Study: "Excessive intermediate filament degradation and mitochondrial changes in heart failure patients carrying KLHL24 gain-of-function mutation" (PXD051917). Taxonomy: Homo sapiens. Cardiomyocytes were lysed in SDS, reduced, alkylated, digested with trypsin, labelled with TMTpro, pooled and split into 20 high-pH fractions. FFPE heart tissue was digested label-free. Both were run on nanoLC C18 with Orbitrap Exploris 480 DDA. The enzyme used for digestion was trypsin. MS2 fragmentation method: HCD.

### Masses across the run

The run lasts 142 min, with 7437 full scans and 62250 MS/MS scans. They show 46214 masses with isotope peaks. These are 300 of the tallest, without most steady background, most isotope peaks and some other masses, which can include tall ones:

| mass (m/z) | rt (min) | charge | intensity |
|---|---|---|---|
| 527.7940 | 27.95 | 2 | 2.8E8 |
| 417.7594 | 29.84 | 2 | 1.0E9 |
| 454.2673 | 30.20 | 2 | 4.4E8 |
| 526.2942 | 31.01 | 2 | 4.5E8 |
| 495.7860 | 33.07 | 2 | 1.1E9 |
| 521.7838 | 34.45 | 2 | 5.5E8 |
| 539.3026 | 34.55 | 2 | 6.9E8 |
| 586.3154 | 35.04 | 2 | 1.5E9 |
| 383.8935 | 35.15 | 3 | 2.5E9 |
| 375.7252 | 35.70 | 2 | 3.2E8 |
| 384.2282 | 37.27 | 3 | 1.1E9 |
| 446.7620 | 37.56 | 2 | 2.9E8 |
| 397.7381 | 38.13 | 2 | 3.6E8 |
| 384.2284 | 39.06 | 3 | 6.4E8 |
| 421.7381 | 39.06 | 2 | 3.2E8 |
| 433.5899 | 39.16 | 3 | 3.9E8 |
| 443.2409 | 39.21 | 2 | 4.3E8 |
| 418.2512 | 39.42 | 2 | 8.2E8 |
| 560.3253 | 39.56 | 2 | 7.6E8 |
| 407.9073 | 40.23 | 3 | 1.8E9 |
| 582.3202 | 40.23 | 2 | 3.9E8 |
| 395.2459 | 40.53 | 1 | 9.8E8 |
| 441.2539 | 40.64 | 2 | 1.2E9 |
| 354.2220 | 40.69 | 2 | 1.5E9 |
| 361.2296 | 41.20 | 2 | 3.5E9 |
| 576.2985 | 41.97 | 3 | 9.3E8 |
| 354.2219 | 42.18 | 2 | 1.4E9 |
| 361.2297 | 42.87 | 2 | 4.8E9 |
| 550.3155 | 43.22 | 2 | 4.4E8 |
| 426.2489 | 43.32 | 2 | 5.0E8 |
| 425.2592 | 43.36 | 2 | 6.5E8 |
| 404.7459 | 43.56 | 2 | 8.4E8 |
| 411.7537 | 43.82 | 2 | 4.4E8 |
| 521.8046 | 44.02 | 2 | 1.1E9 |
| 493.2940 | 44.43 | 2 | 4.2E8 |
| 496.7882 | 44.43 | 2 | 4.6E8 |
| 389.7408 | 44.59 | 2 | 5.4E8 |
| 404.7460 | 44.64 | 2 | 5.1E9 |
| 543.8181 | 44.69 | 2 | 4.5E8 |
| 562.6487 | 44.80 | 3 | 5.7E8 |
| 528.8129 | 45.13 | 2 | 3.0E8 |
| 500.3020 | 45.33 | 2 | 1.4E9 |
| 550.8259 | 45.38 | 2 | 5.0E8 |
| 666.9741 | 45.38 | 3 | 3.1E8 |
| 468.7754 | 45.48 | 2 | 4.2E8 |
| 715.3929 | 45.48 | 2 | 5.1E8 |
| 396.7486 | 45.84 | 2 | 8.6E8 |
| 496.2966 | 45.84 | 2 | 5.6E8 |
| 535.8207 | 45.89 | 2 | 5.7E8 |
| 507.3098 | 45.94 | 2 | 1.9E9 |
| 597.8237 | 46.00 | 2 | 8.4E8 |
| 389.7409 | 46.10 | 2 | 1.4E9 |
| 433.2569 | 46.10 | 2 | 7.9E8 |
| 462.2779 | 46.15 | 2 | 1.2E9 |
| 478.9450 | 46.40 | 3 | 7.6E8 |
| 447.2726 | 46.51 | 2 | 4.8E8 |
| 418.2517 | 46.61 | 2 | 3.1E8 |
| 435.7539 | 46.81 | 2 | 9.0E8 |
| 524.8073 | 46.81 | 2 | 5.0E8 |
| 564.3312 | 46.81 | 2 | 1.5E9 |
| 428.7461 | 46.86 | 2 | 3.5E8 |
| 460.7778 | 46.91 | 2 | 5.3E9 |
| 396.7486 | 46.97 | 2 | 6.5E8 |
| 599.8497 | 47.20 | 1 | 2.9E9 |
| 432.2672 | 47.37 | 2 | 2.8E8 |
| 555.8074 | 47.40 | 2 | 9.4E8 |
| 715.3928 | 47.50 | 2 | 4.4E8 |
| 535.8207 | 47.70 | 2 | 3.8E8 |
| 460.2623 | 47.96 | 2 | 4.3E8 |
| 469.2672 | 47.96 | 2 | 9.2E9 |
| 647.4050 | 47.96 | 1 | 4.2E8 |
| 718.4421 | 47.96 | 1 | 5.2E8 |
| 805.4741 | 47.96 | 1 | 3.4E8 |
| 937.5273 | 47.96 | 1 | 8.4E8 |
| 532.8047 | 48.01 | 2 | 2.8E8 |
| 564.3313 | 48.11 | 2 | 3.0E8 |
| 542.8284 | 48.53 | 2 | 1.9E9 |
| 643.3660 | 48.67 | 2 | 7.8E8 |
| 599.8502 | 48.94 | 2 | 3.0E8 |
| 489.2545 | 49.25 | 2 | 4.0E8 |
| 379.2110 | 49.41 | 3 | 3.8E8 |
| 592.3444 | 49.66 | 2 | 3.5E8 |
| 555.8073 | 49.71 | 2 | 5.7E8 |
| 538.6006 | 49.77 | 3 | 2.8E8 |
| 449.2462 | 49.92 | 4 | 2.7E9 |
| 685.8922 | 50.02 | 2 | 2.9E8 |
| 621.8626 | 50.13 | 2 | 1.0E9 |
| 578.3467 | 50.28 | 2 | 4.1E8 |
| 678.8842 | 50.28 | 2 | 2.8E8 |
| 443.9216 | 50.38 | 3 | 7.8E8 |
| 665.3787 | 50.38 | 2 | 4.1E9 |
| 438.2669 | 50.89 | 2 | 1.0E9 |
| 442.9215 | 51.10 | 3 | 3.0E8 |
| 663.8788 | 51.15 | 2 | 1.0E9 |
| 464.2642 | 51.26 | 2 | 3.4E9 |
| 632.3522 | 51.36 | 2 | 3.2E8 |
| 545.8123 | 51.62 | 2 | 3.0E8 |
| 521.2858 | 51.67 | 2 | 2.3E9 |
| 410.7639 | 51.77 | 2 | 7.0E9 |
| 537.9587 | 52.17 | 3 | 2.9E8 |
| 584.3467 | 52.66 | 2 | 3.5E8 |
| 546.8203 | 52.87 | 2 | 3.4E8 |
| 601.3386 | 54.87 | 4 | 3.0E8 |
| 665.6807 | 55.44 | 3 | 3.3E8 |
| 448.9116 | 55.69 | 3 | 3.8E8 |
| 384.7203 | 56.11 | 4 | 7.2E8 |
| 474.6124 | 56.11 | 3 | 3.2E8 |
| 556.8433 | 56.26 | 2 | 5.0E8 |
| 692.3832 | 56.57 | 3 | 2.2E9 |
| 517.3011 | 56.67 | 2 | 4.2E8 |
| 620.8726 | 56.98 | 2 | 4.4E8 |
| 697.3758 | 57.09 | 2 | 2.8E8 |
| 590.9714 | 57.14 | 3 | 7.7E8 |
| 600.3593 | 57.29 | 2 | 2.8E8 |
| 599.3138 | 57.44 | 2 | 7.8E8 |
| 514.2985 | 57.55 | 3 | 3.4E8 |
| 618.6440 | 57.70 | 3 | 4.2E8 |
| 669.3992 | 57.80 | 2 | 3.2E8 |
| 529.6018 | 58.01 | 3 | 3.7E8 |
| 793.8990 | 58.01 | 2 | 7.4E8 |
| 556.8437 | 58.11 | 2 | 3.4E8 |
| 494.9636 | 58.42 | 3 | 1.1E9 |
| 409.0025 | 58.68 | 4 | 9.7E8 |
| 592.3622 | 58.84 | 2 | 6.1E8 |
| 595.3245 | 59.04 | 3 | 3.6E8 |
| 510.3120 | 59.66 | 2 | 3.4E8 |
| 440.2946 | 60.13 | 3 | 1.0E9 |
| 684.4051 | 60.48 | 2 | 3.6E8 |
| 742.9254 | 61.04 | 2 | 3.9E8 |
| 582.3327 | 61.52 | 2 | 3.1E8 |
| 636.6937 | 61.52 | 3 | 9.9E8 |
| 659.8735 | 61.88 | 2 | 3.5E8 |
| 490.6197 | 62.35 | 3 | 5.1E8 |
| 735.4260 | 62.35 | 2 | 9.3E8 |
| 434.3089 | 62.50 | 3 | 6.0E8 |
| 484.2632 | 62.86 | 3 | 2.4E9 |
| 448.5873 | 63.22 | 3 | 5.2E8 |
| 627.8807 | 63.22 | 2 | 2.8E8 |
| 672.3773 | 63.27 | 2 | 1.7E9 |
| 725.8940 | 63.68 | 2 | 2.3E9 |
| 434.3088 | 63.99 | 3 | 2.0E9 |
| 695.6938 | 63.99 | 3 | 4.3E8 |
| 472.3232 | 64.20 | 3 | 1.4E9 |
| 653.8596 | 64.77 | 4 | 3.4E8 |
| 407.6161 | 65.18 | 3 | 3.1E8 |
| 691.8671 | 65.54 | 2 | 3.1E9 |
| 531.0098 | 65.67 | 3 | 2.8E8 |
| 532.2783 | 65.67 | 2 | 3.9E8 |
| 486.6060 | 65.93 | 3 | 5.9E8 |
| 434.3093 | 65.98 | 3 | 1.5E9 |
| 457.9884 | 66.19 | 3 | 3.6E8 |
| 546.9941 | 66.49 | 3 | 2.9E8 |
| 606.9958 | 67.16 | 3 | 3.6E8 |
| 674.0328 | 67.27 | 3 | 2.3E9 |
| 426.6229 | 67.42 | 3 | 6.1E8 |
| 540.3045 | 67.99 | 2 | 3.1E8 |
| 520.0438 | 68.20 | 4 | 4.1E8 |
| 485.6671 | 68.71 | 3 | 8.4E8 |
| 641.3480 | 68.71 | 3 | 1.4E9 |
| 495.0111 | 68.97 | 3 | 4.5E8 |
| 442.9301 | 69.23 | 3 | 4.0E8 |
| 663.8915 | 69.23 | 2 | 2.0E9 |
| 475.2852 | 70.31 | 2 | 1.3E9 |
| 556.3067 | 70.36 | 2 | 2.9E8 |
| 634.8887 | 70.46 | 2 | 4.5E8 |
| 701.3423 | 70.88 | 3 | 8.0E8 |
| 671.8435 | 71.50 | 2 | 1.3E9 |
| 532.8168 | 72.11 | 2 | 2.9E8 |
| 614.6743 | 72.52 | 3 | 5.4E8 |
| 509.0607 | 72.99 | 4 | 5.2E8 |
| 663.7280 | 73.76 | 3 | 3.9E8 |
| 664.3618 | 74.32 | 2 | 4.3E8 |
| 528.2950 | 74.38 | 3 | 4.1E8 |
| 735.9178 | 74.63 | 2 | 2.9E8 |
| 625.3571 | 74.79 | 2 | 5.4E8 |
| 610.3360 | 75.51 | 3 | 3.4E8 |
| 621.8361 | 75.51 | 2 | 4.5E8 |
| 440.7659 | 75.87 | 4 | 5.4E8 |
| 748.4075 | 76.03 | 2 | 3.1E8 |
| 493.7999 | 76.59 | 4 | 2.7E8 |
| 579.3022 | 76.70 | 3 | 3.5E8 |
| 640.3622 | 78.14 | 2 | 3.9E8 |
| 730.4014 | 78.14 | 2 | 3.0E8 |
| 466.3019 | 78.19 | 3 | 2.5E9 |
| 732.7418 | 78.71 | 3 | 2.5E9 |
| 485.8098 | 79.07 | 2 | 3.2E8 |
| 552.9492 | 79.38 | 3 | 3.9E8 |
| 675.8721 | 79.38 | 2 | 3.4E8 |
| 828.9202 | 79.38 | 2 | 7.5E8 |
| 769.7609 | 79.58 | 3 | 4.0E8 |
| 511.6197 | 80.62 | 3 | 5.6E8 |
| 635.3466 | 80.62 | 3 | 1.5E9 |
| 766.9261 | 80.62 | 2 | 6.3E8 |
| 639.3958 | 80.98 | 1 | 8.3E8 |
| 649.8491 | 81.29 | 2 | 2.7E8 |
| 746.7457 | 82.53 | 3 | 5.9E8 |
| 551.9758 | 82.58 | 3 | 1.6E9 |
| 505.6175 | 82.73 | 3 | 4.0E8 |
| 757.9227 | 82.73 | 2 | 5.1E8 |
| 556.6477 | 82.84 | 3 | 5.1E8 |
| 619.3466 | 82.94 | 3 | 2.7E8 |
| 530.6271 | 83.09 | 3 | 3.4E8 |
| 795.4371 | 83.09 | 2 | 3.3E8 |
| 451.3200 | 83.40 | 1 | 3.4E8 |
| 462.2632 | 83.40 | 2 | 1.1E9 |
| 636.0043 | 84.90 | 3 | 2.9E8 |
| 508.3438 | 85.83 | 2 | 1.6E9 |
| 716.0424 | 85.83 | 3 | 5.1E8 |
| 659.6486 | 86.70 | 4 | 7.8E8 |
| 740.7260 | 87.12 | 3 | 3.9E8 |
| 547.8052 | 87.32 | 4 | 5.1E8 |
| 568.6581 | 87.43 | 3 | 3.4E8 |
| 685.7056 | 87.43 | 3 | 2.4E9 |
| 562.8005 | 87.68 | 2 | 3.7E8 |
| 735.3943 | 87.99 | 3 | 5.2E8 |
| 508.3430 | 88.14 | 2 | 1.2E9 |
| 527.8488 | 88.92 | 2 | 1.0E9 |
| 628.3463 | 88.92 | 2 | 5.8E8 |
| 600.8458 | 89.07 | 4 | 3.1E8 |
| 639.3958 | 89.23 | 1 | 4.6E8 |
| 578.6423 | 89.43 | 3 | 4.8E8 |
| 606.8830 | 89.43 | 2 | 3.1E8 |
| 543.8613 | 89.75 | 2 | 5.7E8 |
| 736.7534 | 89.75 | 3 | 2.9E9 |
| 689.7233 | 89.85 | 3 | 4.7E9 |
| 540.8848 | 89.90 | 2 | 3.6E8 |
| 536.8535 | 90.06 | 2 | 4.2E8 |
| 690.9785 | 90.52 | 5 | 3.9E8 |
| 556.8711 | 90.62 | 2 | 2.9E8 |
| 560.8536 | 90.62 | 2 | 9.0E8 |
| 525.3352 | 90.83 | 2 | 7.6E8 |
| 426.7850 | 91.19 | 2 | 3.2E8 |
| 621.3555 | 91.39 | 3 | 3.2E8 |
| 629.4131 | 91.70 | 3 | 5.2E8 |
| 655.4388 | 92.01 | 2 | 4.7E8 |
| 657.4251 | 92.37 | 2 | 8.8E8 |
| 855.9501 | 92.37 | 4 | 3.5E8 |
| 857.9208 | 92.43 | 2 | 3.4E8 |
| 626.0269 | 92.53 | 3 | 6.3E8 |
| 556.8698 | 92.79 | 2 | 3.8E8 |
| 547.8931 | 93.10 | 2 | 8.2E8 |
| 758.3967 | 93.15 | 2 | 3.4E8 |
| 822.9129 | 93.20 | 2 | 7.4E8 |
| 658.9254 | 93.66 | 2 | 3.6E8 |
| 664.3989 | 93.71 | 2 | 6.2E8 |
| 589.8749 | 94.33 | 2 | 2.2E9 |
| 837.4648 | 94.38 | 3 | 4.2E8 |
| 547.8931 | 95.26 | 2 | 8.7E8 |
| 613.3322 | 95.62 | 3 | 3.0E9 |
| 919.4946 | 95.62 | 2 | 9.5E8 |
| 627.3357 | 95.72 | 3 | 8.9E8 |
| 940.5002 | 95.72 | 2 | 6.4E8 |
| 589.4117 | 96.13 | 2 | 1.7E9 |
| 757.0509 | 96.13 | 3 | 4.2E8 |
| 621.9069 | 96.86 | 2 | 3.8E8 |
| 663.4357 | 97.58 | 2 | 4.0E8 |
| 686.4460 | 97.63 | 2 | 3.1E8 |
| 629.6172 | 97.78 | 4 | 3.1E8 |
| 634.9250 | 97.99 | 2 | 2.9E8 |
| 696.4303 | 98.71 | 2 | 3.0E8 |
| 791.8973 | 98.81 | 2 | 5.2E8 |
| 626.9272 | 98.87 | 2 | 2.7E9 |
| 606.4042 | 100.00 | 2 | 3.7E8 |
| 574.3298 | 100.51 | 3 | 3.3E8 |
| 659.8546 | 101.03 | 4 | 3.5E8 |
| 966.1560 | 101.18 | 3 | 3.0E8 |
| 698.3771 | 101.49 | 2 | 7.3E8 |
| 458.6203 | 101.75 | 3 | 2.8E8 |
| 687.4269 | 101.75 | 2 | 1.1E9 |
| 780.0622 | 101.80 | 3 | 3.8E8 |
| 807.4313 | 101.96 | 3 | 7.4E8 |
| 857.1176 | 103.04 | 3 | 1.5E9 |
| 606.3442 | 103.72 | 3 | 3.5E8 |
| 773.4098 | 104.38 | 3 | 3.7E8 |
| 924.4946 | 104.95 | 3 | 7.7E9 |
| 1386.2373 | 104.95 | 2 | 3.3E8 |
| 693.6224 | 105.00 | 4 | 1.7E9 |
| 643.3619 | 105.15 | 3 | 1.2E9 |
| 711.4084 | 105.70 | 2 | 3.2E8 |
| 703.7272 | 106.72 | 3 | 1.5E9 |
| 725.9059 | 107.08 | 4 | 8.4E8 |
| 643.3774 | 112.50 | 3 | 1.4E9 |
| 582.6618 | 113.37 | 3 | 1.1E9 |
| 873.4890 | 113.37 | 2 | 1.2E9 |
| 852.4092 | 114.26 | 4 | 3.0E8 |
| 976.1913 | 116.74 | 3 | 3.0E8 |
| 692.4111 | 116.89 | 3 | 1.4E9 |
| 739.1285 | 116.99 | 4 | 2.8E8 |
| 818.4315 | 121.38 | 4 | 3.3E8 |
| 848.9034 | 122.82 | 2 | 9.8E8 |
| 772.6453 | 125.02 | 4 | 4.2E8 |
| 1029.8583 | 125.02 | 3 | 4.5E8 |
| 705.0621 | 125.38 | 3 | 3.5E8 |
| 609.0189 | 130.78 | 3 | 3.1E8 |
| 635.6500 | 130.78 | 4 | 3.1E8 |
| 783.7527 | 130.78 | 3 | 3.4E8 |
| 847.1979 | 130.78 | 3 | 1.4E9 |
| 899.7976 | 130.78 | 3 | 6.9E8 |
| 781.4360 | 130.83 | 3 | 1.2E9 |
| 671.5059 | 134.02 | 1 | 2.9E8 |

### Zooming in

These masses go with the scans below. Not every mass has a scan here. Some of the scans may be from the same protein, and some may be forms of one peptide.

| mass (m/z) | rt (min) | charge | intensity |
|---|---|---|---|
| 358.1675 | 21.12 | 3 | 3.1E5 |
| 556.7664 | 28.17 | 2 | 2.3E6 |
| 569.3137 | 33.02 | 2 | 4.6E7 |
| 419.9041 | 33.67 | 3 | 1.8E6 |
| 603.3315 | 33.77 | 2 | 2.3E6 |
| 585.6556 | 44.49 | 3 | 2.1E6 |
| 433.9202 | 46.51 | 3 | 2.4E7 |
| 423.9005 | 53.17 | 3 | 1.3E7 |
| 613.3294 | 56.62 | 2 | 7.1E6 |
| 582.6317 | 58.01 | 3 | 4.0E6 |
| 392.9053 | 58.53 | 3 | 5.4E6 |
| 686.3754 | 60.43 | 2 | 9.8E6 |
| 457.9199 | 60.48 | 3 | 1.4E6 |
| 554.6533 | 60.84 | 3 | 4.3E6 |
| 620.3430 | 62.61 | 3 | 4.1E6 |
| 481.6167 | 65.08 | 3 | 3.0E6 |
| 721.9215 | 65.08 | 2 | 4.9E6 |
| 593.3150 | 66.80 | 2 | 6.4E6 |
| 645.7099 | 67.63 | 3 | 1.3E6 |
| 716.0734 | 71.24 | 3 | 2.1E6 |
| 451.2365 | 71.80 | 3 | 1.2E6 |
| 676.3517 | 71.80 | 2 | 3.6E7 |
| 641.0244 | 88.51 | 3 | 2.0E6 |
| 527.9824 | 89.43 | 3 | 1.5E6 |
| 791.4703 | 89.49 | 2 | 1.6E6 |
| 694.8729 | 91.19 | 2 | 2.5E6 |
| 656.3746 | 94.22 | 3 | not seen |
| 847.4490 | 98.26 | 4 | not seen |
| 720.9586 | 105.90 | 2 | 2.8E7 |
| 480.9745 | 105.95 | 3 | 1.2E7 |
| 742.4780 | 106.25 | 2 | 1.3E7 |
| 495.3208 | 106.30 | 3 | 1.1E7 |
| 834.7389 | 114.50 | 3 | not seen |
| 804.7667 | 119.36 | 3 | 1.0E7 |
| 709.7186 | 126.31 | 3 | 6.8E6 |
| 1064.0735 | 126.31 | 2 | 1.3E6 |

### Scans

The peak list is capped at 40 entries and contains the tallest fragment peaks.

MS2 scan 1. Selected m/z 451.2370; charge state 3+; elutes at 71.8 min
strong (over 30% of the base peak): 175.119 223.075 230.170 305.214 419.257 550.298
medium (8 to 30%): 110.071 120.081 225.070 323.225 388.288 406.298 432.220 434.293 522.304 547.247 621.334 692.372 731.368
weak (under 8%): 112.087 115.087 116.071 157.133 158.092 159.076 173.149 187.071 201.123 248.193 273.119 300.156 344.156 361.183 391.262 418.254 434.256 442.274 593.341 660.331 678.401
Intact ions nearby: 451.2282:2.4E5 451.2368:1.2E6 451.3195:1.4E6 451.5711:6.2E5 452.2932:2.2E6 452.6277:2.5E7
Hits:
* [+304.2071]-NMAALDAADR [confident, 99%]
Fragment annotation:
175.119 y1 +R
361.183 y3 +AD
432.220 y4 +A
547.247 y5 +D
660.331 y6 +L
731.368 y7 +A
419.257 b1 +[+304.2071]-N
550.298 b2 +M
621.334 b3 +A
692.372 b4 +A
158.092 y1-NH3
273.119 y2-NH3
344.156 y3-NH3
391.262 a1
522.304 a2
593.341 a3
300.156 int(ALD)
112.087 R-NH3 immonium
305.214 cleaved tag

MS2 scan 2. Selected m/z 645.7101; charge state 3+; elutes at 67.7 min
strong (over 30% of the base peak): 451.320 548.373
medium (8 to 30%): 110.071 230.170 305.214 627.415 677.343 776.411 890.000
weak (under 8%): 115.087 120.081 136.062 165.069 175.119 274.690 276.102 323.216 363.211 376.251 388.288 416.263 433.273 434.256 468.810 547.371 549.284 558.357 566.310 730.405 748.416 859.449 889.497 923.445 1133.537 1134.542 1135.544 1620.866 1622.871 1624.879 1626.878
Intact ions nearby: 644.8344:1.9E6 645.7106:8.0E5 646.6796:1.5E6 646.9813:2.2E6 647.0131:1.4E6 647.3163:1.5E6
Hits:
* [+304.2071]-QLEEEQAVRPK[+304.2071] [fairly confident, 90%]
Fragment annotation:
451.320 y1 +K[+304.2071]
548.373 y2 +P
274.690 y2²⁺
433.273 b1 +[+304.2071]-Q
305.214 cleaved tag

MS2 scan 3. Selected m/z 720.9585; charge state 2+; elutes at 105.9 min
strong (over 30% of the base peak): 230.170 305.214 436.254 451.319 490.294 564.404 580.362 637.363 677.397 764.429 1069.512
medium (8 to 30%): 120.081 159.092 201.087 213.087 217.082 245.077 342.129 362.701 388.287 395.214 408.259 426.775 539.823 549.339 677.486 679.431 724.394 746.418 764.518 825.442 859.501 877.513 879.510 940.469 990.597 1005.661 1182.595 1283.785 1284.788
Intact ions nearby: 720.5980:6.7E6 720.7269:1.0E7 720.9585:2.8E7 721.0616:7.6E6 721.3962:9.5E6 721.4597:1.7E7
Hits:
* [+304.2071]-MLQSLLK[+304.2071] [tentative, 60%]
* [+304.2071]-MLQSIIK[+304.2071] [tentative, 40%]
Mass alone cannot separate the I and L versions.
Fragment annotation for the first candidate:
451.319 y1 +K[+304.2071]
564.404 y2 +L
677.486 y3 +L
764.518 y4 +S
1005.661 y6 +LQ
436.254 b1 +[+304.2071]-M
549.339 b2 +L
677.397 b3 +Q
764.429 b4 +S
877.513 b5 +L
990.597 b6 +L
746.418 b4-H2O
859.501 b5-H2O
408.259 a1
305.214 cleaved tag
Looks chimeric with: [+304.2071]-GQFSTDELVAEVEK[+304.2071] (3+), giving b2 490.294, y2 580.362, b3 637.363, y3 679.431, b4 724.394, b5 825.442, y5 879.510, b6 940.469, b7 1069.512, b8 1182.595

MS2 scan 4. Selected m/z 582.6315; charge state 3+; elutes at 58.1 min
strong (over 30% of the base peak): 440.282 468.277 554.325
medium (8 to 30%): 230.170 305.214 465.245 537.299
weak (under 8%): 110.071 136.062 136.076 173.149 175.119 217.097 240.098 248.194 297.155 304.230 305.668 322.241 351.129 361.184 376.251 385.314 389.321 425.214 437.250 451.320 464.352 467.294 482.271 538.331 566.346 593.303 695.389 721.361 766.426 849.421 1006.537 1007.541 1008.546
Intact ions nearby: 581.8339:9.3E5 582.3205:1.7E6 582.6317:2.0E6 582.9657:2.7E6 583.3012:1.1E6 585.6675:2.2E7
Hits:
* [+304.2071]-C[+57.0215]QQQMAEDK[+304.2071] [fairly confident, 90%]
Fragment annotation:
451.320 y1 +K[+304.2071]
566.346 y2 +D
695.389 y3 +E
766.426 y4 +A
465.245 b1 +[+304.2071]-C[+57.0215]
593.303 b2 +Q
721.361 b3 +Q
849.421 b4 +Q
437.250 a1
305.214 cleaved tag

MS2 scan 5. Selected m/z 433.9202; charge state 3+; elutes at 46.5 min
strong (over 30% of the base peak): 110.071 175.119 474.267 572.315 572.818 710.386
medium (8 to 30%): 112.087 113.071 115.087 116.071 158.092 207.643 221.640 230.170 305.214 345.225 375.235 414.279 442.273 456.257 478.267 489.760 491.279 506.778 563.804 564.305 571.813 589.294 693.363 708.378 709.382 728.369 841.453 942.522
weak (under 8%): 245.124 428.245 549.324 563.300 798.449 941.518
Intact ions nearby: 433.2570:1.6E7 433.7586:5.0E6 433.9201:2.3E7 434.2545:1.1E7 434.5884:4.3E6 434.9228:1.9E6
Hits:
* [+304.2071]-HLRDEGLR [confident, 99%]
Fragment annotation:
175.119 y1 +R
345.225 y3 +GL
474.267 y4 +E
589.294 y5 +D
442.273 b1 +[+304.2071]-H
221.640 b1²⁺
478.267 b5²⁺
506.778 b6²⁺ +G
158.092 y1-NH3
456.257 y4-H2O
728.369 y6-NH3
841.453 y7-NH3
414.279 a1
428.245 prec-NH3³⁺
110.071 H immonium
112.087 R-NH3 immonium
305.214 cleaved tag

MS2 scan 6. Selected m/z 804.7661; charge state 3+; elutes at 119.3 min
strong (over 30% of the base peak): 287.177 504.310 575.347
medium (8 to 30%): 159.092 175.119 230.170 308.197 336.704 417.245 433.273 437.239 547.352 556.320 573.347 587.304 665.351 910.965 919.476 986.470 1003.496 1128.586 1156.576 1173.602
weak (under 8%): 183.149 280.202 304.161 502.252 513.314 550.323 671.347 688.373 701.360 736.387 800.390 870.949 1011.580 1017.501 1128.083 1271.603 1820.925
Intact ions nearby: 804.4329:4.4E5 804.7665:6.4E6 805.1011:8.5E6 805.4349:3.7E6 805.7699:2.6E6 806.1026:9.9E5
Hits:
* [+304.2071]-QAAPPIELDAVWEDIRER [confident, 99%]
Fragment annotation:
175.119 y1 +R
304.161 y2 +E
573.347 y4 +IR
287.177 y4²⁺
688.373 y5 +D
1003.496 y7 +WE
502.252 y7²⁺
1173.602 y9 +AV
587.304 y9²⁺
701.360 y11²⁺ +LD
870.949 y14²⁺ +PIE
919.476 y15²⁺ +P
433.273 b1 +[+304.2071]-Q
504.310 b2 +A
575.347 b3 +A
1011.580 b7
556.320 y4-NH3
671.347 y5-NH3
800.390 y6-NH3
986.470 y7-NH3
1156.576 y9-NH3
1271.603 y10-NH3
1820.925 y15-NH3
910.965 y15-NH3²⁺
547.352 a3
308.197 int(PPI)
437.239 int(PPIE)
550.323 int(PPIEL)
665.351 int(PPIELD)
159.092 W immonium

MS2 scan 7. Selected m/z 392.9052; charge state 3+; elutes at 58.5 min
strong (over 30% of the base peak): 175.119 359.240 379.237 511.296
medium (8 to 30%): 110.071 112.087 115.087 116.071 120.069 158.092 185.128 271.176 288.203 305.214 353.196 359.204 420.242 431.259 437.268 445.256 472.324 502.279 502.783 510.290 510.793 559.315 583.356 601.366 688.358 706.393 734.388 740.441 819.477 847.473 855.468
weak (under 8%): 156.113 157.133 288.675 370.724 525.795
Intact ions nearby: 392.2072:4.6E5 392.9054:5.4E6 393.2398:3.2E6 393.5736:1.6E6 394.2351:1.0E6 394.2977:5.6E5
Hits:
* [+304.2071]-DRELALR [confident, 99%]
Fragment annotation:
175.119 y1 +R
288.203 y2 +L
359.240 y3 +A
472.324 y4 +L
601.366 y5 +E
379.237 y6²⁺ +R
420.242 b1 +[+304.2071]-D
288.675 b2²⁺ +R
353.196 b3²⁺ +E
445.256 b5²⁺ +LA
158.092 y1-NH3
271.176 y2-NH3
583.356 y5-H2O
740.441 y6-NH3
370.724 y6-NH3²⁺
559.315 b2-NH3
688.358 b3-NH3
157.133 int(LA-CO)
185.128 int(LA)
112.087 R-NH3 immonium
305.214 cleaved tag

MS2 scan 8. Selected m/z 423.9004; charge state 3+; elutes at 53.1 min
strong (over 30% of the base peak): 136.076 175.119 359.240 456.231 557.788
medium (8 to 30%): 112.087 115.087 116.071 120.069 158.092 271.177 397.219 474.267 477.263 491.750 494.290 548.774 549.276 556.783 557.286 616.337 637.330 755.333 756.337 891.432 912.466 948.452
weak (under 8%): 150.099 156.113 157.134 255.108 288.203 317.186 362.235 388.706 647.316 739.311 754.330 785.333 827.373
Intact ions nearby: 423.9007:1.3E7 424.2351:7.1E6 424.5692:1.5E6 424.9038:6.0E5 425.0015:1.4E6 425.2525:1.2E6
Hits:
* [+304.2071]-GDRYDALR [confident, 99%]
Fragment annotation:
175.119 y1 +R
288.203 y2 +L
359.240 y3 +A
474.267 y4 +D
637.330 y5 +Y
397.219 y6²⁺ +R
362.235 b1 +[+304.2071]-G
477.263 b2 +D
317.186 b3²⁺ +R
456.231 b5²⁺ +YD
491.750 b6²⁺ +A
158.092 y1-NH3
271.177 y2-NH3
388.706 y6-NH3²⁺
891.432 y7-NH3
616.337 b3-NH3
112.087 R-NH3 immonium
136.076 Y immonium

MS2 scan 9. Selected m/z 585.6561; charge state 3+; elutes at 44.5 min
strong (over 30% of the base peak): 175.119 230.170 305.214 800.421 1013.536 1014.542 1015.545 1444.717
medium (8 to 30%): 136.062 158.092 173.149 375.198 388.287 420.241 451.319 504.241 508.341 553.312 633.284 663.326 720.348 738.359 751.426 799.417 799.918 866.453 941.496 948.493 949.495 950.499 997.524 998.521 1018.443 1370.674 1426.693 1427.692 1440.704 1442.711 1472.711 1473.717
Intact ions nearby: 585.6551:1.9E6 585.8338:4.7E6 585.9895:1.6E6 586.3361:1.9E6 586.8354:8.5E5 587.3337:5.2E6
Hits:
* [+304.2071]-K[+304.2071]QQEEEAER [fairly confident, 90%]
Fragment annotation:
175.119 y1 +R
375.198 y3 +AE
504.241 y4 +E
633.284 y5 +E
1018.443 y8 +QQE
158.092 y1-NH3
305.214 cleaved tag

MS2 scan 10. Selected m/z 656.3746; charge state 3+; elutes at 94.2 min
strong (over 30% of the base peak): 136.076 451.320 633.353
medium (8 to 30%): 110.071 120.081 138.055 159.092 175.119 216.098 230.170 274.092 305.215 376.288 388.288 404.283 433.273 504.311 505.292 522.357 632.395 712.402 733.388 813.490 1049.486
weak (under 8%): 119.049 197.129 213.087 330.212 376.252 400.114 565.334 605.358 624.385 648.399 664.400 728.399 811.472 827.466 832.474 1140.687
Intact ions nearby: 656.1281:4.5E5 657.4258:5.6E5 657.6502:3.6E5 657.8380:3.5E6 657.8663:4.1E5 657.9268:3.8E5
Hits:
* [+304.2071]-M[+15.9949]LYVPVMPGHAK[+304.2071] [fairly confident, 95%]
Fragment annotation:
451.320 y1 +K[+304.2071]
522.357 y2 +A
330.212 y3²⁺ +H
813.490 y5 +PG
565.334 b2 +[+304.2071]-M[+15.9949]L
728.399 b3 +Y
827.466 b4 +V
664.400 b3-CH4SO
110.071 H immonium
136.076 Y immonium
305.215 cleaved tag

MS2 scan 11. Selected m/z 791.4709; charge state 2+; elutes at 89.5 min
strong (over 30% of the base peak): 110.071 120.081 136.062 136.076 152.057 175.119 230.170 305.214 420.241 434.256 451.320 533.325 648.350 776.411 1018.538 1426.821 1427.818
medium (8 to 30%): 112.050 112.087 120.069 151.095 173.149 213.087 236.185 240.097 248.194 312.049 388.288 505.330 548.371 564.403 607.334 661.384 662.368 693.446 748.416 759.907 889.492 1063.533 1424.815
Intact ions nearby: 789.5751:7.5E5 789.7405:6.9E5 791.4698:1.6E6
Hits:
* [+304.2071]-EVDQIELK[+304.2071] [confident, 99%]
Fragment annotation:
451.320 y1 +K[+304.2071]
564.403 y2 +L
693.446 y3 +E
434.256 b1 +[+304.2071]-E
533.325 b2 +V
648.350 b3 +D
776.411 b4 +Q
889.492 b5 +I
1018.538 b6 +E
505.330 a2
748.416 a4
305.214 cleaved tag

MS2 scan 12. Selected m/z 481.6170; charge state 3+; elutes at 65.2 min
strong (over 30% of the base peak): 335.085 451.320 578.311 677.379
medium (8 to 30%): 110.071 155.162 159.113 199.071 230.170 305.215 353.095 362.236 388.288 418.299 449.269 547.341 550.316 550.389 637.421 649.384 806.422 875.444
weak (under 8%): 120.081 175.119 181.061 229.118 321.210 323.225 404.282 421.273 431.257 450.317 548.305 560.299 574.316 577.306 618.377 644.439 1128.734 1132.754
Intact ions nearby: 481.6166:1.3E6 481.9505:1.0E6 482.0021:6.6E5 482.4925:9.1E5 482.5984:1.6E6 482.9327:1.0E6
Hits:
* [+304.2071]-GSEVESVK[+304.2071] [confident, 99%]
Fragment annotation:
451.320 y1 +K[+304.2071]
550.389 y2 +V
637.421 y3 +S
362.236 b1 +[+304.2071]-G
449.269 b2 +S
578.311 b3 +E
677.379 b4 +V
806.422 b5 +E
431.257 b2-H2O
560.299 b3-H2O
875.444 b6-H2O
421.273 a2
550.316 a3
649.384 a4
229.118 int(EV)
305.215 cleaved tag

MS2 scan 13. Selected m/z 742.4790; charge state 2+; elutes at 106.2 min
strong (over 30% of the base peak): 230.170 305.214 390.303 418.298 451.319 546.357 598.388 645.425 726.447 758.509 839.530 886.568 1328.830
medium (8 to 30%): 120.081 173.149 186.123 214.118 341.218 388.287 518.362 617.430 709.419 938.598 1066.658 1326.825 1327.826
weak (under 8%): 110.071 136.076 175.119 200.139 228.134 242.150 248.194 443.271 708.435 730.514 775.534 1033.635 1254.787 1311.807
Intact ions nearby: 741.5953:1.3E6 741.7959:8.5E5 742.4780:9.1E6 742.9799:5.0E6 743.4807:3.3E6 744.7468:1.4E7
Hits:
* [+304.2071]-LQVIQFK[+304.2071] [confident, 99%]
Fragment annotation:
451.319 y1 +K[+304.2071]
598.388 y2 +F
726.447 y3 +Q
839.530 y4 +I
938.598 y5 +V
1066.658 y6 +Q
418.298 b1 +[+304.2071]-L
546.357 b2 +Q
645.425 b3 +V
758.509 b4 +I
886.568 b5 +Q
1033.635 b6 +F
708.435 y3-H2O
709.419 y3-NH3
390.303 a1
518.362 a2
617.430 a3
730.514 a4
200.139 int(QV-CO)
228.134 int(QV)
242.150 int(IQ)
341.218 int(QVI)
120.081 F immonium
305.214 cleaved tag

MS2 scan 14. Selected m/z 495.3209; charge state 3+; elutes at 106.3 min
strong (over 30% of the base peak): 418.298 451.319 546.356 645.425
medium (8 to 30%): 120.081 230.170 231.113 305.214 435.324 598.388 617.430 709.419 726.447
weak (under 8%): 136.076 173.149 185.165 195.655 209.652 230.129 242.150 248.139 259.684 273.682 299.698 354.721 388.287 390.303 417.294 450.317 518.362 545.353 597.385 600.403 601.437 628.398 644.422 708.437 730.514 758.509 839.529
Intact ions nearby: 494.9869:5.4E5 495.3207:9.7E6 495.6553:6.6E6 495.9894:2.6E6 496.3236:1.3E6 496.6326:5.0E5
The same neutral mass as scan 13, in a different charge state and at about the same time. Recurring here: that scan's b1, b2, b3, b4, y1, y2, y3 and y4.
Hits:
* [+304.2071]-LQVIQFK[+304.2071] [confident, 99%]
Fragment annotation:
451.319 y1 +K[+304.2071]
598.388 y2 +F
299.698 y2²⁺
726.447 y3 +Q
839.529 y4 +I
418.298 b1 +[+304.2071]-L
546.356 b2 +Q
645.425 b3 +V
758.509 b4 +I
708.437 y3-H2O
709.419 y3-NH3
628.398 b3-NH3
390.303 a1
518.362 a2
617.430 a3
730.514 a4
242.150 int(IQ)
120.081 F immonium
305.214 cleaved tag

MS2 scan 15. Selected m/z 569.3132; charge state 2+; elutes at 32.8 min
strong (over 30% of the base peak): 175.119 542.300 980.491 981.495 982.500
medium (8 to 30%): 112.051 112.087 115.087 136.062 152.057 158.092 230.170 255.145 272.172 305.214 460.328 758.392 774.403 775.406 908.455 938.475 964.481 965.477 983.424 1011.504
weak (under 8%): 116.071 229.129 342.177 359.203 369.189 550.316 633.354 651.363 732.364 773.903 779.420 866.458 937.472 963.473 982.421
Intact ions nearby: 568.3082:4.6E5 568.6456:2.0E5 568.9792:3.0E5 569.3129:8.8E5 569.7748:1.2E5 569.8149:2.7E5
Hits:
* [+304.2071]-TGSTQSPR [confident, 99%]
Fragment annotation:
175.119 y1 +R
272.172 y2 +P
359.203 y3 +S
732.364 y7
550.316 b3 +[+304.2071]-TGS
651.363 b4 +T
779.420 b5 +Q
866.458 b6 +S
158.092 y1-NH3
255.145 y2-NH3
342.177 y3-NH3
633.354 b4-H2O
112.087 R-NH3 immonium
305.214 cleaved tag

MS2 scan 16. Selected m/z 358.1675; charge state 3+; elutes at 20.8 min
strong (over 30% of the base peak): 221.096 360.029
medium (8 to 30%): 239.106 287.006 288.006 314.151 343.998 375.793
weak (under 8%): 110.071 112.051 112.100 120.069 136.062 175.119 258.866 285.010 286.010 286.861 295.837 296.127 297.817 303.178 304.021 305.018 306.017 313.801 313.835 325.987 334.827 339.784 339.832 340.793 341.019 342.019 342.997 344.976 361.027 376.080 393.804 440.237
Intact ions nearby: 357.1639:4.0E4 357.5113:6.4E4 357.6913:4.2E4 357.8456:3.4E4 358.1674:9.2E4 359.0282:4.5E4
Hits: unidentified

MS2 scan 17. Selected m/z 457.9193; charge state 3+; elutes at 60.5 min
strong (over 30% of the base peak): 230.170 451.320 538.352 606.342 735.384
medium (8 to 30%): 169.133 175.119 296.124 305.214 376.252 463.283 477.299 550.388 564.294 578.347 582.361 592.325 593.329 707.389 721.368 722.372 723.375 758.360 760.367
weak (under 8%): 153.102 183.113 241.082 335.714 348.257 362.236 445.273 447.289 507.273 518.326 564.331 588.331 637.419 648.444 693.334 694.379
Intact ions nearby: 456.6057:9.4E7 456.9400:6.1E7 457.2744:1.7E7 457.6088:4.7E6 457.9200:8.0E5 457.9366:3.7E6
Hits:
* [+304.2071]-SDGEPMK[+304.2071] [confident, 98%]
Fragment annotation:
451.320 y1 +K[+304.2071]
582.361 y2 +M
507.273 b2 +[+304.2071]-SD
564.294 b3 +G
693.334 b4 +E
305.214 cleaved tag

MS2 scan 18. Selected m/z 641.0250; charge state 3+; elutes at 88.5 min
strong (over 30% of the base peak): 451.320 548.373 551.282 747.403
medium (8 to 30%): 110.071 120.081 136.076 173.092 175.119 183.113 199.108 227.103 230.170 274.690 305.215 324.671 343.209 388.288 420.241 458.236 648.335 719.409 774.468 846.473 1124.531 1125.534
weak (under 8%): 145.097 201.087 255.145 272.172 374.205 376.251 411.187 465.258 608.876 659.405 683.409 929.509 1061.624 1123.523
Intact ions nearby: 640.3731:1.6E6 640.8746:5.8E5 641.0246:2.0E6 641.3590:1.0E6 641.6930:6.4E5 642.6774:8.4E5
Hits:
* [+304.2071]-DMPVVTAEPEPK[+304.2071] [confident, 99%]
Fragment annotation:
451.320 y1 +K[+304.2071]
548.373 y2 +P
274.690 y2²⁺
774.468 y4 +PE
420.241 b1 +[+304.2071]-D
551.282 b2 +M
648.335 b3 +P
747.403 b4 +V
846.473 b5 +V
659.405 y3-H2O
929.509 b6-H2O
719.409 a4
145.097 int(TA-CO)
173.092 int(TA)
199.108 int(EP-CO)
201.087 int(AE)
227.103 int(EP)
305.215 cleaved tag

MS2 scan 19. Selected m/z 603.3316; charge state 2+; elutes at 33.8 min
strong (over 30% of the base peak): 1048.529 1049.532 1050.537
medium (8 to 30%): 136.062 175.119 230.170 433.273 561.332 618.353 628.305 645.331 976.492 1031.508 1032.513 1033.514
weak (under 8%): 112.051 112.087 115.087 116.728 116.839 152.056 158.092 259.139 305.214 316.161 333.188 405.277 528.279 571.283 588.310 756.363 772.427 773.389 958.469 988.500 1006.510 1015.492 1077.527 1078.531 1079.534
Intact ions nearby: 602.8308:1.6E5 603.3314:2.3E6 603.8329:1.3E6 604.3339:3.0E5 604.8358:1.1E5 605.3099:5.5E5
Hits:
* [+304.2071]-QQGPGTGTR [confident, 99%]
Fragment annotation:
175.119 y1 +R
333.188 y3 +GT
588.310 y6 +PGT
645.331 y7 +G
773.389 y8 +Q
433.273 b1 +[+304.2071]-Q
561.332 b2 +Q
618.353 b3 +G
772.427 b5 +PG
158.092 y1-NH3
259.139 y2-NH3
316.161 y3-NH3
571.283 y6-NH3
628.305 y7-NH3
756.363 y8-NH3
405.277 a1
112.087 R-NH3 immonium
305.214 cleaved tag

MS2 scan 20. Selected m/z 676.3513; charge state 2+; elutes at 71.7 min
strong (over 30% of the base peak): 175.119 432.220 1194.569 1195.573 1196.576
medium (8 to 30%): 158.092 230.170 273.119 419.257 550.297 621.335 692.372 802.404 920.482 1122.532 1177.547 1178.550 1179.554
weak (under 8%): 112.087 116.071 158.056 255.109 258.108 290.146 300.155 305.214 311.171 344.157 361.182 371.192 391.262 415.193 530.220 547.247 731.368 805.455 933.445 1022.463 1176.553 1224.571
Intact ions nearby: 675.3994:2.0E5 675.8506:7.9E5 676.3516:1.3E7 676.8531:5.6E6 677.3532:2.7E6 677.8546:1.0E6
Same neutral mass as scan 1, at another charge and at about the same time. Shared peaks include that scan's b2, b3, b4, y1, y3, y4, y5 and y7.
Hits:
* [+304.2071]-NMAALDAADR [confident, 99%]
Fragment annotation:
175.119 y1 +R
290.146 y2 +D
361.182 y3 +A
432.220 y4 +A
547.247 y5 +D
731.368 y7 +AL
802.404 y8 +A
933.445 y9 +M
419.257 b1 +[+304.2071]-N
550.297 b2 +M
621.335 b3 +A
692.372 b4 +A
805.455 b5 +L
920.482 b6 +D
158.092 y1-NH3
273.119 y2-NH3
344.157 y3-NH3
415.193 y4-NH3
530.220 y5-NH3
391.262 a1
258.108 int(DAA)
300.155 int(ALD)
371.192 int(AALD)
112.087 R-NH3 immonium
305.214 cleaved tag

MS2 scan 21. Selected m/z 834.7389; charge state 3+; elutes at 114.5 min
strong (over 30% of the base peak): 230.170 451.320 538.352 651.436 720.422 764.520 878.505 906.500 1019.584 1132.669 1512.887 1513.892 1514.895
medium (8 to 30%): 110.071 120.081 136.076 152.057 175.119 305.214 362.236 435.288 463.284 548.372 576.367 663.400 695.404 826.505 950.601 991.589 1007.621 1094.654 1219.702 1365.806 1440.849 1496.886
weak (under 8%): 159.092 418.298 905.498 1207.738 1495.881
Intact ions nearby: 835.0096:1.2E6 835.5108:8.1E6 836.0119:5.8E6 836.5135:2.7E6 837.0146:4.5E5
Hits: no peptide assigned
Several fragments fit a peptide of similar m/z: [+304.2071]-GTLSGWILSK[+304.2071] (2+), giving y1 451.320, b2 463.284, y2 538.352, b3 576.367, y3 651.436, b4 663.400, b5 720.422, y4 764.520, b6 906.500, y5 950.601, y6 1007.621, b7 1019.584, y7 1094.654, b8 1132.669, y8 1207.738, b9 1219.702

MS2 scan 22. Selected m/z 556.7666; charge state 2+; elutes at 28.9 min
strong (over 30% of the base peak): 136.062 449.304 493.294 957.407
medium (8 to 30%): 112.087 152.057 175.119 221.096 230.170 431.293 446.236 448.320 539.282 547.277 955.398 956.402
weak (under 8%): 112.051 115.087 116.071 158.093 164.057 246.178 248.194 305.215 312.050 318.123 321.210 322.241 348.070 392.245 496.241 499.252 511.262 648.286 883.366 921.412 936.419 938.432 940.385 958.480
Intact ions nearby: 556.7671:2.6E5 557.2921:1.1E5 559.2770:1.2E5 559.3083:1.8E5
Hits: no confident match

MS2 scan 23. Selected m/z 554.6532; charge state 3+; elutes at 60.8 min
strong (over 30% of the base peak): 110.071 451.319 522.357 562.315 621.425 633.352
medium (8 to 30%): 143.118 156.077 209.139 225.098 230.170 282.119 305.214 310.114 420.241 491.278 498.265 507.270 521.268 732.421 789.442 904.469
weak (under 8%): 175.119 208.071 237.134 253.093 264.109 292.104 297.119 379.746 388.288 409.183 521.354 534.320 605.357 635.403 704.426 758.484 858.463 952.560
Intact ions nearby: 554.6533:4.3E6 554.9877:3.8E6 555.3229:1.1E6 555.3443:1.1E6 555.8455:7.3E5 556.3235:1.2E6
Hits:
* [+304.2071]-DAAAVGN[+0.9840]HVAK[+304.2071] [confident, 99%]
Fragment annotation:
451.319 y1 +K[+304.2071]
522.357 y2 +A
621.425 y3 +V
758.484 y4 +H
379.746 y4²⁺
420.241 b1 +[+304.2071]-D
491.278 b2 +A
562.315 b3 +A
633.352 b4 +A
732.421 b5 +V
789.442 b6 +G
904.469 b7 +N[+0.9840]
521.268 b8²⁺ +H
534.320 a3
605.357 a4
704.426 a5
209.139 int(HV-CO)
225.098 int(N[+0.9840]H-CO)
237.134 int(HV)
253.093 int(N[+0.9840]H)
310.114 int(GN[+0.9840]H)
409.183 int(VGN[+0.9840]H)
110.071 H immonium
305.214 cleaved tag

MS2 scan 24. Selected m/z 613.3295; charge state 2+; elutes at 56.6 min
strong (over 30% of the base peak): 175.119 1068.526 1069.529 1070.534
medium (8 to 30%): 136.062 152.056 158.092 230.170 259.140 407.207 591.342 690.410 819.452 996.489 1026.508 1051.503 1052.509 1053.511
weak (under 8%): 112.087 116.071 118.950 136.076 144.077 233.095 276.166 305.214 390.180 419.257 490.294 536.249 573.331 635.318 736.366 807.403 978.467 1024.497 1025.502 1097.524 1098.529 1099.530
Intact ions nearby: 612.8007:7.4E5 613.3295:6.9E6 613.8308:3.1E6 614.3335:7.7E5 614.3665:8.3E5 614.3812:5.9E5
Hits:
* [+304.2071]-NATVEMTR [confident, 99%]
Fragment annotation:
175.119 y1 +R
276.166 y2 +T
407.207 y3 +M
536.249 y4 +E
635.318 y5 +V
736.366 y6 +T
807.403 y7 +A
419.257 b1 +[+304.2071]-N
490.294 b2 +A
591.342 b3 +T
690.410 b4 +V
819.452 b5 +E
158.092 y1-NH3
259.140 y2-NH3
390.180 y3-NH3
573.331 b3-H2O
112.087 R-NH3 immonium
305.214 cleaved tag

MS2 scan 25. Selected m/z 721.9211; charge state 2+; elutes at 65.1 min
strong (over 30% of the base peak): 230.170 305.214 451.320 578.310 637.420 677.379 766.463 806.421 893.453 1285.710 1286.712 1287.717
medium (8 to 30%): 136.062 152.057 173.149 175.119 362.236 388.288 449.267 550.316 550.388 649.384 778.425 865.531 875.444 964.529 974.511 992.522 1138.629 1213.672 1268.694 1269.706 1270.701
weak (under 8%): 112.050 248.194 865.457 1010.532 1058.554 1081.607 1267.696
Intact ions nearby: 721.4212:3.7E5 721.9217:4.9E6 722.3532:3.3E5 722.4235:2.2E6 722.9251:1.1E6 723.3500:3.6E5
Same neutral mass as scan 12, at another charge and at about the same time. Recurring here: scan 12's b1, b2, b3, b4, b5, y1, y2 and y3.
Hits:
* [+304.2071]-GSEVESVK[+304.2071] [confident, 99%]
Fragment annotation:
451.320 y1 +K[+304.2071]
550.388 y2 +V
637.420 y3 +S
766.463 y4 +E
865.531 y5 +V
1081.607 y7 +SE
362.236 b1 +[+304.2071]-G
449.267 b2 +S
578.310 b3 +E
677.379 b4 +V
806.421 b5 +E
893.453 b6 +S
992.522 b7 +V
875.444 b6-H2O
974.511 b7-H2O
550.316 a3
649.384 a4
778.425 a5
865.457 a6
964.529 a7
305.214 cleaved tag

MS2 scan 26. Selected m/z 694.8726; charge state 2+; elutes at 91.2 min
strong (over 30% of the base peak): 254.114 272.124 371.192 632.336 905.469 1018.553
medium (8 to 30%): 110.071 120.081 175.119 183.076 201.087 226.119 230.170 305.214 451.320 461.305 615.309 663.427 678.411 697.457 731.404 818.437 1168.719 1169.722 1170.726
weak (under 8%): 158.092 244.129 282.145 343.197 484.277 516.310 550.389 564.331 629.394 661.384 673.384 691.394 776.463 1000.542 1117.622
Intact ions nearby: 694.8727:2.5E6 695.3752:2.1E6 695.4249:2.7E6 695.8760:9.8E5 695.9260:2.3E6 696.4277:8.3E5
Hits:
* [+42.0106]-ASAVLSSVPTTASR [confident, 99%]
Fragment annotation:
175.119 y1 +R
632.336 y6
731.404 y7 +V
818.437 y8 +S
905.469 y9 +S
1018.553 y10 +L
1117.622 y11 +V
201.087 b2 +[+42.0106]-AS
272.124 b3 +A
371.192 b4 +V
484.277 b5 +L
158.092 y1-NH3
615.309 y6-NH3
1000.542 y10-H2O
183.076 b2-H2O
254.114 b3-H2O
244.129 a3
343.197 a4

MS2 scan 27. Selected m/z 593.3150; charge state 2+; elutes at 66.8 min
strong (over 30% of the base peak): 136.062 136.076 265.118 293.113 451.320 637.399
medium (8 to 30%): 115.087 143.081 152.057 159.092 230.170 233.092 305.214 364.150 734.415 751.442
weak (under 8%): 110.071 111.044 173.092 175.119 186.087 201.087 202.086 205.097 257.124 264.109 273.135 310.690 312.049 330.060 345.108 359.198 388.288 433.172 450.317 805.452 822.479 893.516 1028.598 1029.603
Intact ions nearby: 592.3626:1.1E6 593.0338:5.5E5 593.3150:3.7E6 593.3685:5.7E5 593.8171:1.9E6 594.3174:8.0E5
Hits: none found

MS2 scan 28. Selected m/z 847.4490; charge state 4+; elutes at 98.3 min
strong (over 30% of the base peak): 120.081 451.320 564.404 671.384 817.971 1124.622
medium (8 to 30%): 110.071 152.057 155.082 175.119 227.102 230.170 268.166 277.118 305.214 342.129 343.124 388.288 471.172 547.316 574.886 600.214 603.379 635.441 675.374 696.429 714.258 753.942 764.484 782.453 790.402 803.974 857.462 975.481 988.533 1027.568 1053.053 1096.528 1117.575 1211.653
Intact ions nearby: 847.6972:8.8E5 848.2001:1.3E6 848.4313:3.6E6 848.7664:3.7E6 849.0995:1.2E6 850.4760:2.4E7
Hits:
* [+304.2071]-QGILK[+304.2071]NENGAPEDEENFEEAIK[+304.2071] [fairly confident, 90%]
Fragment annotation:
451.320 y1 +K[+304.2071]
564.404 y2 +I
635.441 y3 +A
764.484 y4 +E
603.379 b3 +[+304.2071]-QGI
574.886 b5²⁺ +LK[+304.2071]
696.429 b7²⁺ +NE
342.129 int(PED)
471.172 int(PEDE)
600.214 int(PEDEE)
714.258 int(PEDEEN)
120.081 F immonium
305.214 cleaved tag
Looks chimeric with: [+304.2071]-NQQDGQLEDSPGLWPGAGTIR (3+), giving y1 175.119, b2 547.316, y7 671.384, b3 675.374, b4 790.402, y8 857.462, b6 975.481, y10 1027.568, y11 1124.622, y12 1211.653

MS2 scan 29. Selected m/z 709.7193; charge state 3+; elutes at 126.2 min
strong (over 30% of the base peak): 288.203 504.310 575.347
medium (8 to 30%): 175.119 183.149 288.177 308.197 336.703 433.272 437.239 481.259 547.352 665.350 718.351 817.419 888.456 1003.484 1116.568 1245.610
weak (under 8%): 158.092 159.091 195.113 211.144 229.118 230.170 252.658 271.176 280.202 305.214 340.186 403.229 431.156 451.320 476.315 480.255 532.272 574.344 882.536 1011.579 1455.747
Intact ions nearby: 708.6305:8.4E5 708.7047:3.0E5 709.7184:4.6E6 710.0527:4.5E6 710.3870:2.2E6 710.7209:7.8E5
Compared with scan 6, the neutral mass is about 285.14 Da lighter. The peaks in common include that scan's b1, b2, b3, b7 and y1. Shifted by that mass: that scan's y4 to 288.203 (y2 here), y5 to 403.229 (y3 here), y7 to 718.351 (y5 here), y9 to 888.456 (y7 here).
Hits:
* [+304.2071]-QAAPPIELDAVWEDIR [confident, 99%]
Fragment annotation:
175.119 y1 +R
288.203 y2 +I
403.229 y3 +D
532.272 y4 +E
718.351 y5 +W
817.419 y6 +V
888.456 y7 +A
1003.484 y8 +D
1116.568 y9 +L
1245.610 y10 +E
1455.747 y12 +PI
433.272 b1 +[+304.2071]-Q
504.310 b2 +A
575.347 b3 +A
882.536 b6 +PPI
1011.579 b7 +E
158.092 y1-NH3
271.176 y2-NH3
476.315 a2
547.352 a3
183.149 int(PI-CO)
195.113 int(PP)
211.144 int(PI)
229.118 int(LD)
308.197 int(PPI)
340.186 int(PIE)
431.156 int(WED)
437.239 int(PPIE)
665.350 int(PPIELD)
159.091 W immonium
305.214 cleaved tag

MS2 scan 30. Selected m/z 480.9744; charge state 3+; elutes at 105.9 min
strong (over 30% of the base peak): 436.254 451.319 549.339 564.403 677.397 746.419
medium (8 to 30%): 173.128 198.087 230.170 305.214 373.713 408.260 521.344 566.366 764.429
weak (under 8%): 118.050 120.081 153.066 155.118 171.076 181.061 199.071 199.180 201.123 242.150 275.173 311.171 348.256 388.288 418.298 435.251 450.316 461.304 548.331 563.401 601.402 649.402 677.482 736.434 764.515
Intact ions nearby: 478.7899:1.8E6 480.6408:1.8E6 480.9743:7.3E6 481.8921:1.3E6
Hits:
* [+304.2071]-MLQSLLK[+304.2071] [tentative, 60%]
* [+304.2071]-MLQSIIK[+304.2071] [tentative, 40%]
Mass alone cannot separate the I and L versions.
Fragment annotation for the first candidate:
451.319 y1 +K[+304.2071]
564.403 y2 +L
677.482 y3 +L
764.515 y4 +S
436.254 b1 +[+304.2071]-M
549.339 b2 +L
677.397 b3 +Q
764.429 b4 +S
746.419 b4-H2O
408.260 a1
521.344 a2
649.402 a3
736.434 a4
173.128 int(SL-CO)
201.123 int(SL)
242.150 int(LQ)
305.214 cleaved tag

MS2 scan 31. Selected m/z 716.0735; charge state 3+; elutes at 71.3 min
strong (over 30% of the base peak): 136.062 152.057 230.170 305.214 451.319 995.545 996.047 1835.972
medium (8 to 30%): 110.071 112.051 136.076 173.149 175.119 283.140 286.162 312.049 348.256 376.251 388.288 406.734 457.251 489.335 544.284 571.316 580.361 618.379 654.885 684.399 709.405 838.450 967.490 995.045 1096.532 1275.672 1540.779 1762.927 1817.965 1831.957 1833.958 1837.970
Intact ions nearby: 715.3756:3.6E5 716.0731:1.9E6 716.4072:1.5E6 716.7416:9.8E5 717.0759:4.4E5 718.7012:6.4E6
Hits:
* [+304.2071]-ALEK[+304.2071]EEEEEK[+304.2071] [confident, 99%]
Fragment annotation:
451.319 y1 +K[+304.2071]
580.361 y2 +E
709.405 y3 +E
838.450 y4 +E
967.490 y5 +E
1096.532 y6 +E
376.251 b1 +[+304.2071]-A
489.335 b2 +L
618.379 b3 +E
654.885 b6²⁺ +K[+304.2071]EE
348.256 a1
305.214 cleaved tag

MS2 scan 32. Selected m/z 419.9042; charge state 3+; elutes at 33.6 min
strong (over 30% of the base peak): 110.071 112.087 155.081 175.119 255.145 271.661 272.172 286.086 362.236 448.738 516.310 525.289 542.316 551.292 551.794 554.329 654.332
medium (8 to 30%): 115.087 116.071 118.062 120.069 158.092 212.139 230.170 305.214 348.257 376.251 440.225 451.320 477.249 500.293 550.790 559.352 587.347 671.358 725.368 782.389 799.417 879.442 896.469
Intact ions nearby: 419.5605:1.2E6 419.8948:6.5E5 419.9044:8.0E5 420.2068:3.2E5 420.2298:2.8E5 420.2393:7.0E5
Hits:
* [+304.2071]-GPGAEGGRPR [confident, 99%]
Fragment annotation:
175.119 y1 +R
272.172 y2 +P
542.316 y5 +GGR
271.661 y5²⁺
671.358 y6 +E
799.417 y8 +GA
896.469 y9 +P
448.738 y9²⁺
362.236 b1 +[+304.2071]-G
516.310 b3 +PG
587.347 b4 +A
158.092 y1-NH3
255.145 y2-NH3
525.289 y5-NH3
654.332 y6-NH3
725.368 y7-NH3
782.389 y8-NH3
879.442 y9-NH3
440.225 y9-NH3²⁺
559.352 a4
155.081 int(PG)
112.087 R-NH3 immonium
305.214 cleaved tag

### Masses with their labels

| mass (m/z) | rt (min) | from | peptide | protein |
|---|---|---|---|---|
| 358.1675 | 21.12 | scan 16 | unassigned | - |
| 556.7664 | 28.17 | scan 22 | unassigned | - |
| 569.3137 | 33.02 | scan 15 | [+304.2071]-TGSTQSPR | TAB3 |
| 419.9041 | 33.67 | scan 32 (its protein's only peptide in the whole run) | [+304.2071]-GPGAEGGRPR | TSR3 (rests on one peptide) |
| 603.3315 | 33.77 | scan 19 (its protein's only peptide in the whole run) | [+304.2071]-QQGPGTGTR | TAF6L (rests on one peptide) |
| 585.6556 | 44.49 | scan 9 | [+304.2071]-K[+304.2071]QQEEEAER | MYO6 |
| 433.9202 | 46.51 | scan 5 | [+304.2071]-HLRDEGLR | VAPA |
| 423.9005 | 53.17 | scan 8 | [+304.2071]-GDRYDALR | UBA6 |
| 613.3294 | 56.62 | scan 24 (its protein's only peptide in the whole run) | [+304.2071]-NATVEMTR | SMAD2 (rests on one peptide) |
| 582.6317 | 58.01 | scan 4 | [+304.2071]-C[+57.0215]QQQMAEDK[+304.2071] | IKBKG |
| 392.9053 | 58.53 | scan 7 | [+304.2071]-DRELALR | MYO6 |
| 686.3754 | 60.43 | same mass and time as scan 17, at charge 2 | [+304.2071]-SDGEPMK[+304.2071] | NOMO1 (or a close relative) |
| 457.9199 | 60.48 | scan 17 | [+304.2071]-SDGEPMK[+304.2071] | NOMO1 (or a close relative) |
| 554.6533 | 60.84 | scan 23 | [+304.2071]-DAAAVGN[+0.9840]HVAK[+304.2071] | NAE1 |
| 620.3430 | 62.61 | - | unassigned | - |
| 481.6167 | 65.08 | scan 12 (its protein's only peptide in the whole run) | [+304.2071]-GSEVESVK[+304.2071] | PRKACB (rests on one peptide) |
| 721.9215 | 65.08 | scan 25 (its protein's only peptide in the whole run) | [+304.2071]-GSEVESVK[+304.2071] | PRKACB (rests on one peptide) |
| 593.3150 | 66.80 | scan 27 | unassigned | - |
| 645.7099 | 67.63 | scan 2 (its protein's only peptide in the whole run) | [+304.2071]-QLEEEQAVRPK[+304.2071] | CCNB1 (rests on one peptide) |
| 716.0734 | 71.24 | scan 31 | [+304.2071]-ALEK[+304.2071]EEEEEK[+304.2071] | PRPF40A |
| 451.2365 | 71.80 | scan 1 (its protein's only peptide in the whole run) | [+304.2071]-NMAALDAADR | CDIPT (rests on one peptide) |
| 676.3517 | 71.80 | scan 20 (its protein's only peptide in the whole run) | [+304.2071]-NMAALDAADR | CDIPT (rests on one peptide) |
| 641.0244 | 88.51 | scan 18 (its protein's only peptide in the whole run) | [+304.2071]-DMPVVTAEPEPK[+304.2071] | NKTR (rests on one peptide) |
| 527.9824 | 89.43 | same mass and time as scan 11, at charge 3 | [+304.2071]-EVDQIELK[+304.2071] | EXOC1 |
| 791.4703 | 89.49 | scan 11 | [+304.2071]-EVDQIELK[+304.2071] | EXOC1 |
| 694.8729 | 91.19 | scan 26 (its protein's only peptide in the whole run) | [+42.0106]-ASAVLSSVPTTASR | GKAP1 (rests on one peptide) |
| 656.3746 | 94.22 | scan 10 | [+304.2071]-M[+15.9949]LYVPVMPGHAK[+304.2071] | UBA6 |
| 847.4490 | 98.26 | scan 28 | [+304.2071]-QGILK[+304.2071]NENGAPEDEENFEEAIK[+304.2071] | NAE1 |
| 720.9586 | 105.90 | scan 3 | [+304.2071]-MLQSLLK[+304.2071] (I or L uncertain) | MYO6 (or a close relative) |
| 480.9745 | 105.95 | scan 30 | [+304.2071]-MLQSLLK[+304.2071] (I or L uncertain) | MYO6 (or a close relative) |
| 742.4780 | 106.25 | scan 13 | [+304.2071]-LQVIQFK[+304.2071] | ACADS |
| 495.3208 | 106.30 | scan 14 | [+304.2071]-LQVIQFK[+304.2071] | ACADS |
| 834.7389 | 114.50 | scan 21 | unassigned | - |
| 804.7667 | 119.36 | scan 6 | [+304.2071]-QAAPPIELDAVWEDIRER | PRPF40A |
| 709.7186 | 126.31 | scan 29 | [+304.2071]-QAAPPIELDAVWEDIR | PRPF40A |
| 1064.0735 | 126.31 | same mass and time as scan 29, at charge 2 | [+304.2071]-QAAPPIELDAVWEDIR | PRPF40A |

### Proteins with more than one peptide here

- Scans 3, 7, 9 and 30: 3 peptides of Unconventional myosin-VI (MYO6, Q9UM54). These scans cover residues 917-925, 1009-1015 and 1288-1294 of its 1294 residues. 1 of the peptides could also come from a close relative.
- Scans 6, 29 and 31: 3 peptides of Pre-mRNA-processing factor 40 homolog A (PRPF40A, O75400). These scans cover residues 587-596 and 756-773 of its 957 residues.
- Scans 8 and 10: 2 peptides of Ubiquitin-like modifier-activating enzyme 6 (UBA6, A0AVT1). These scans cover residues 440-447 and 992-1003 of its 1052 residues.
- Scans 23 and 28: 2 peptides of NEDD8-activating enzyme E1 regulatory subunit (NAE1, Q13564). These scans cover residues 249-270 and 353-363 of its 534 residues.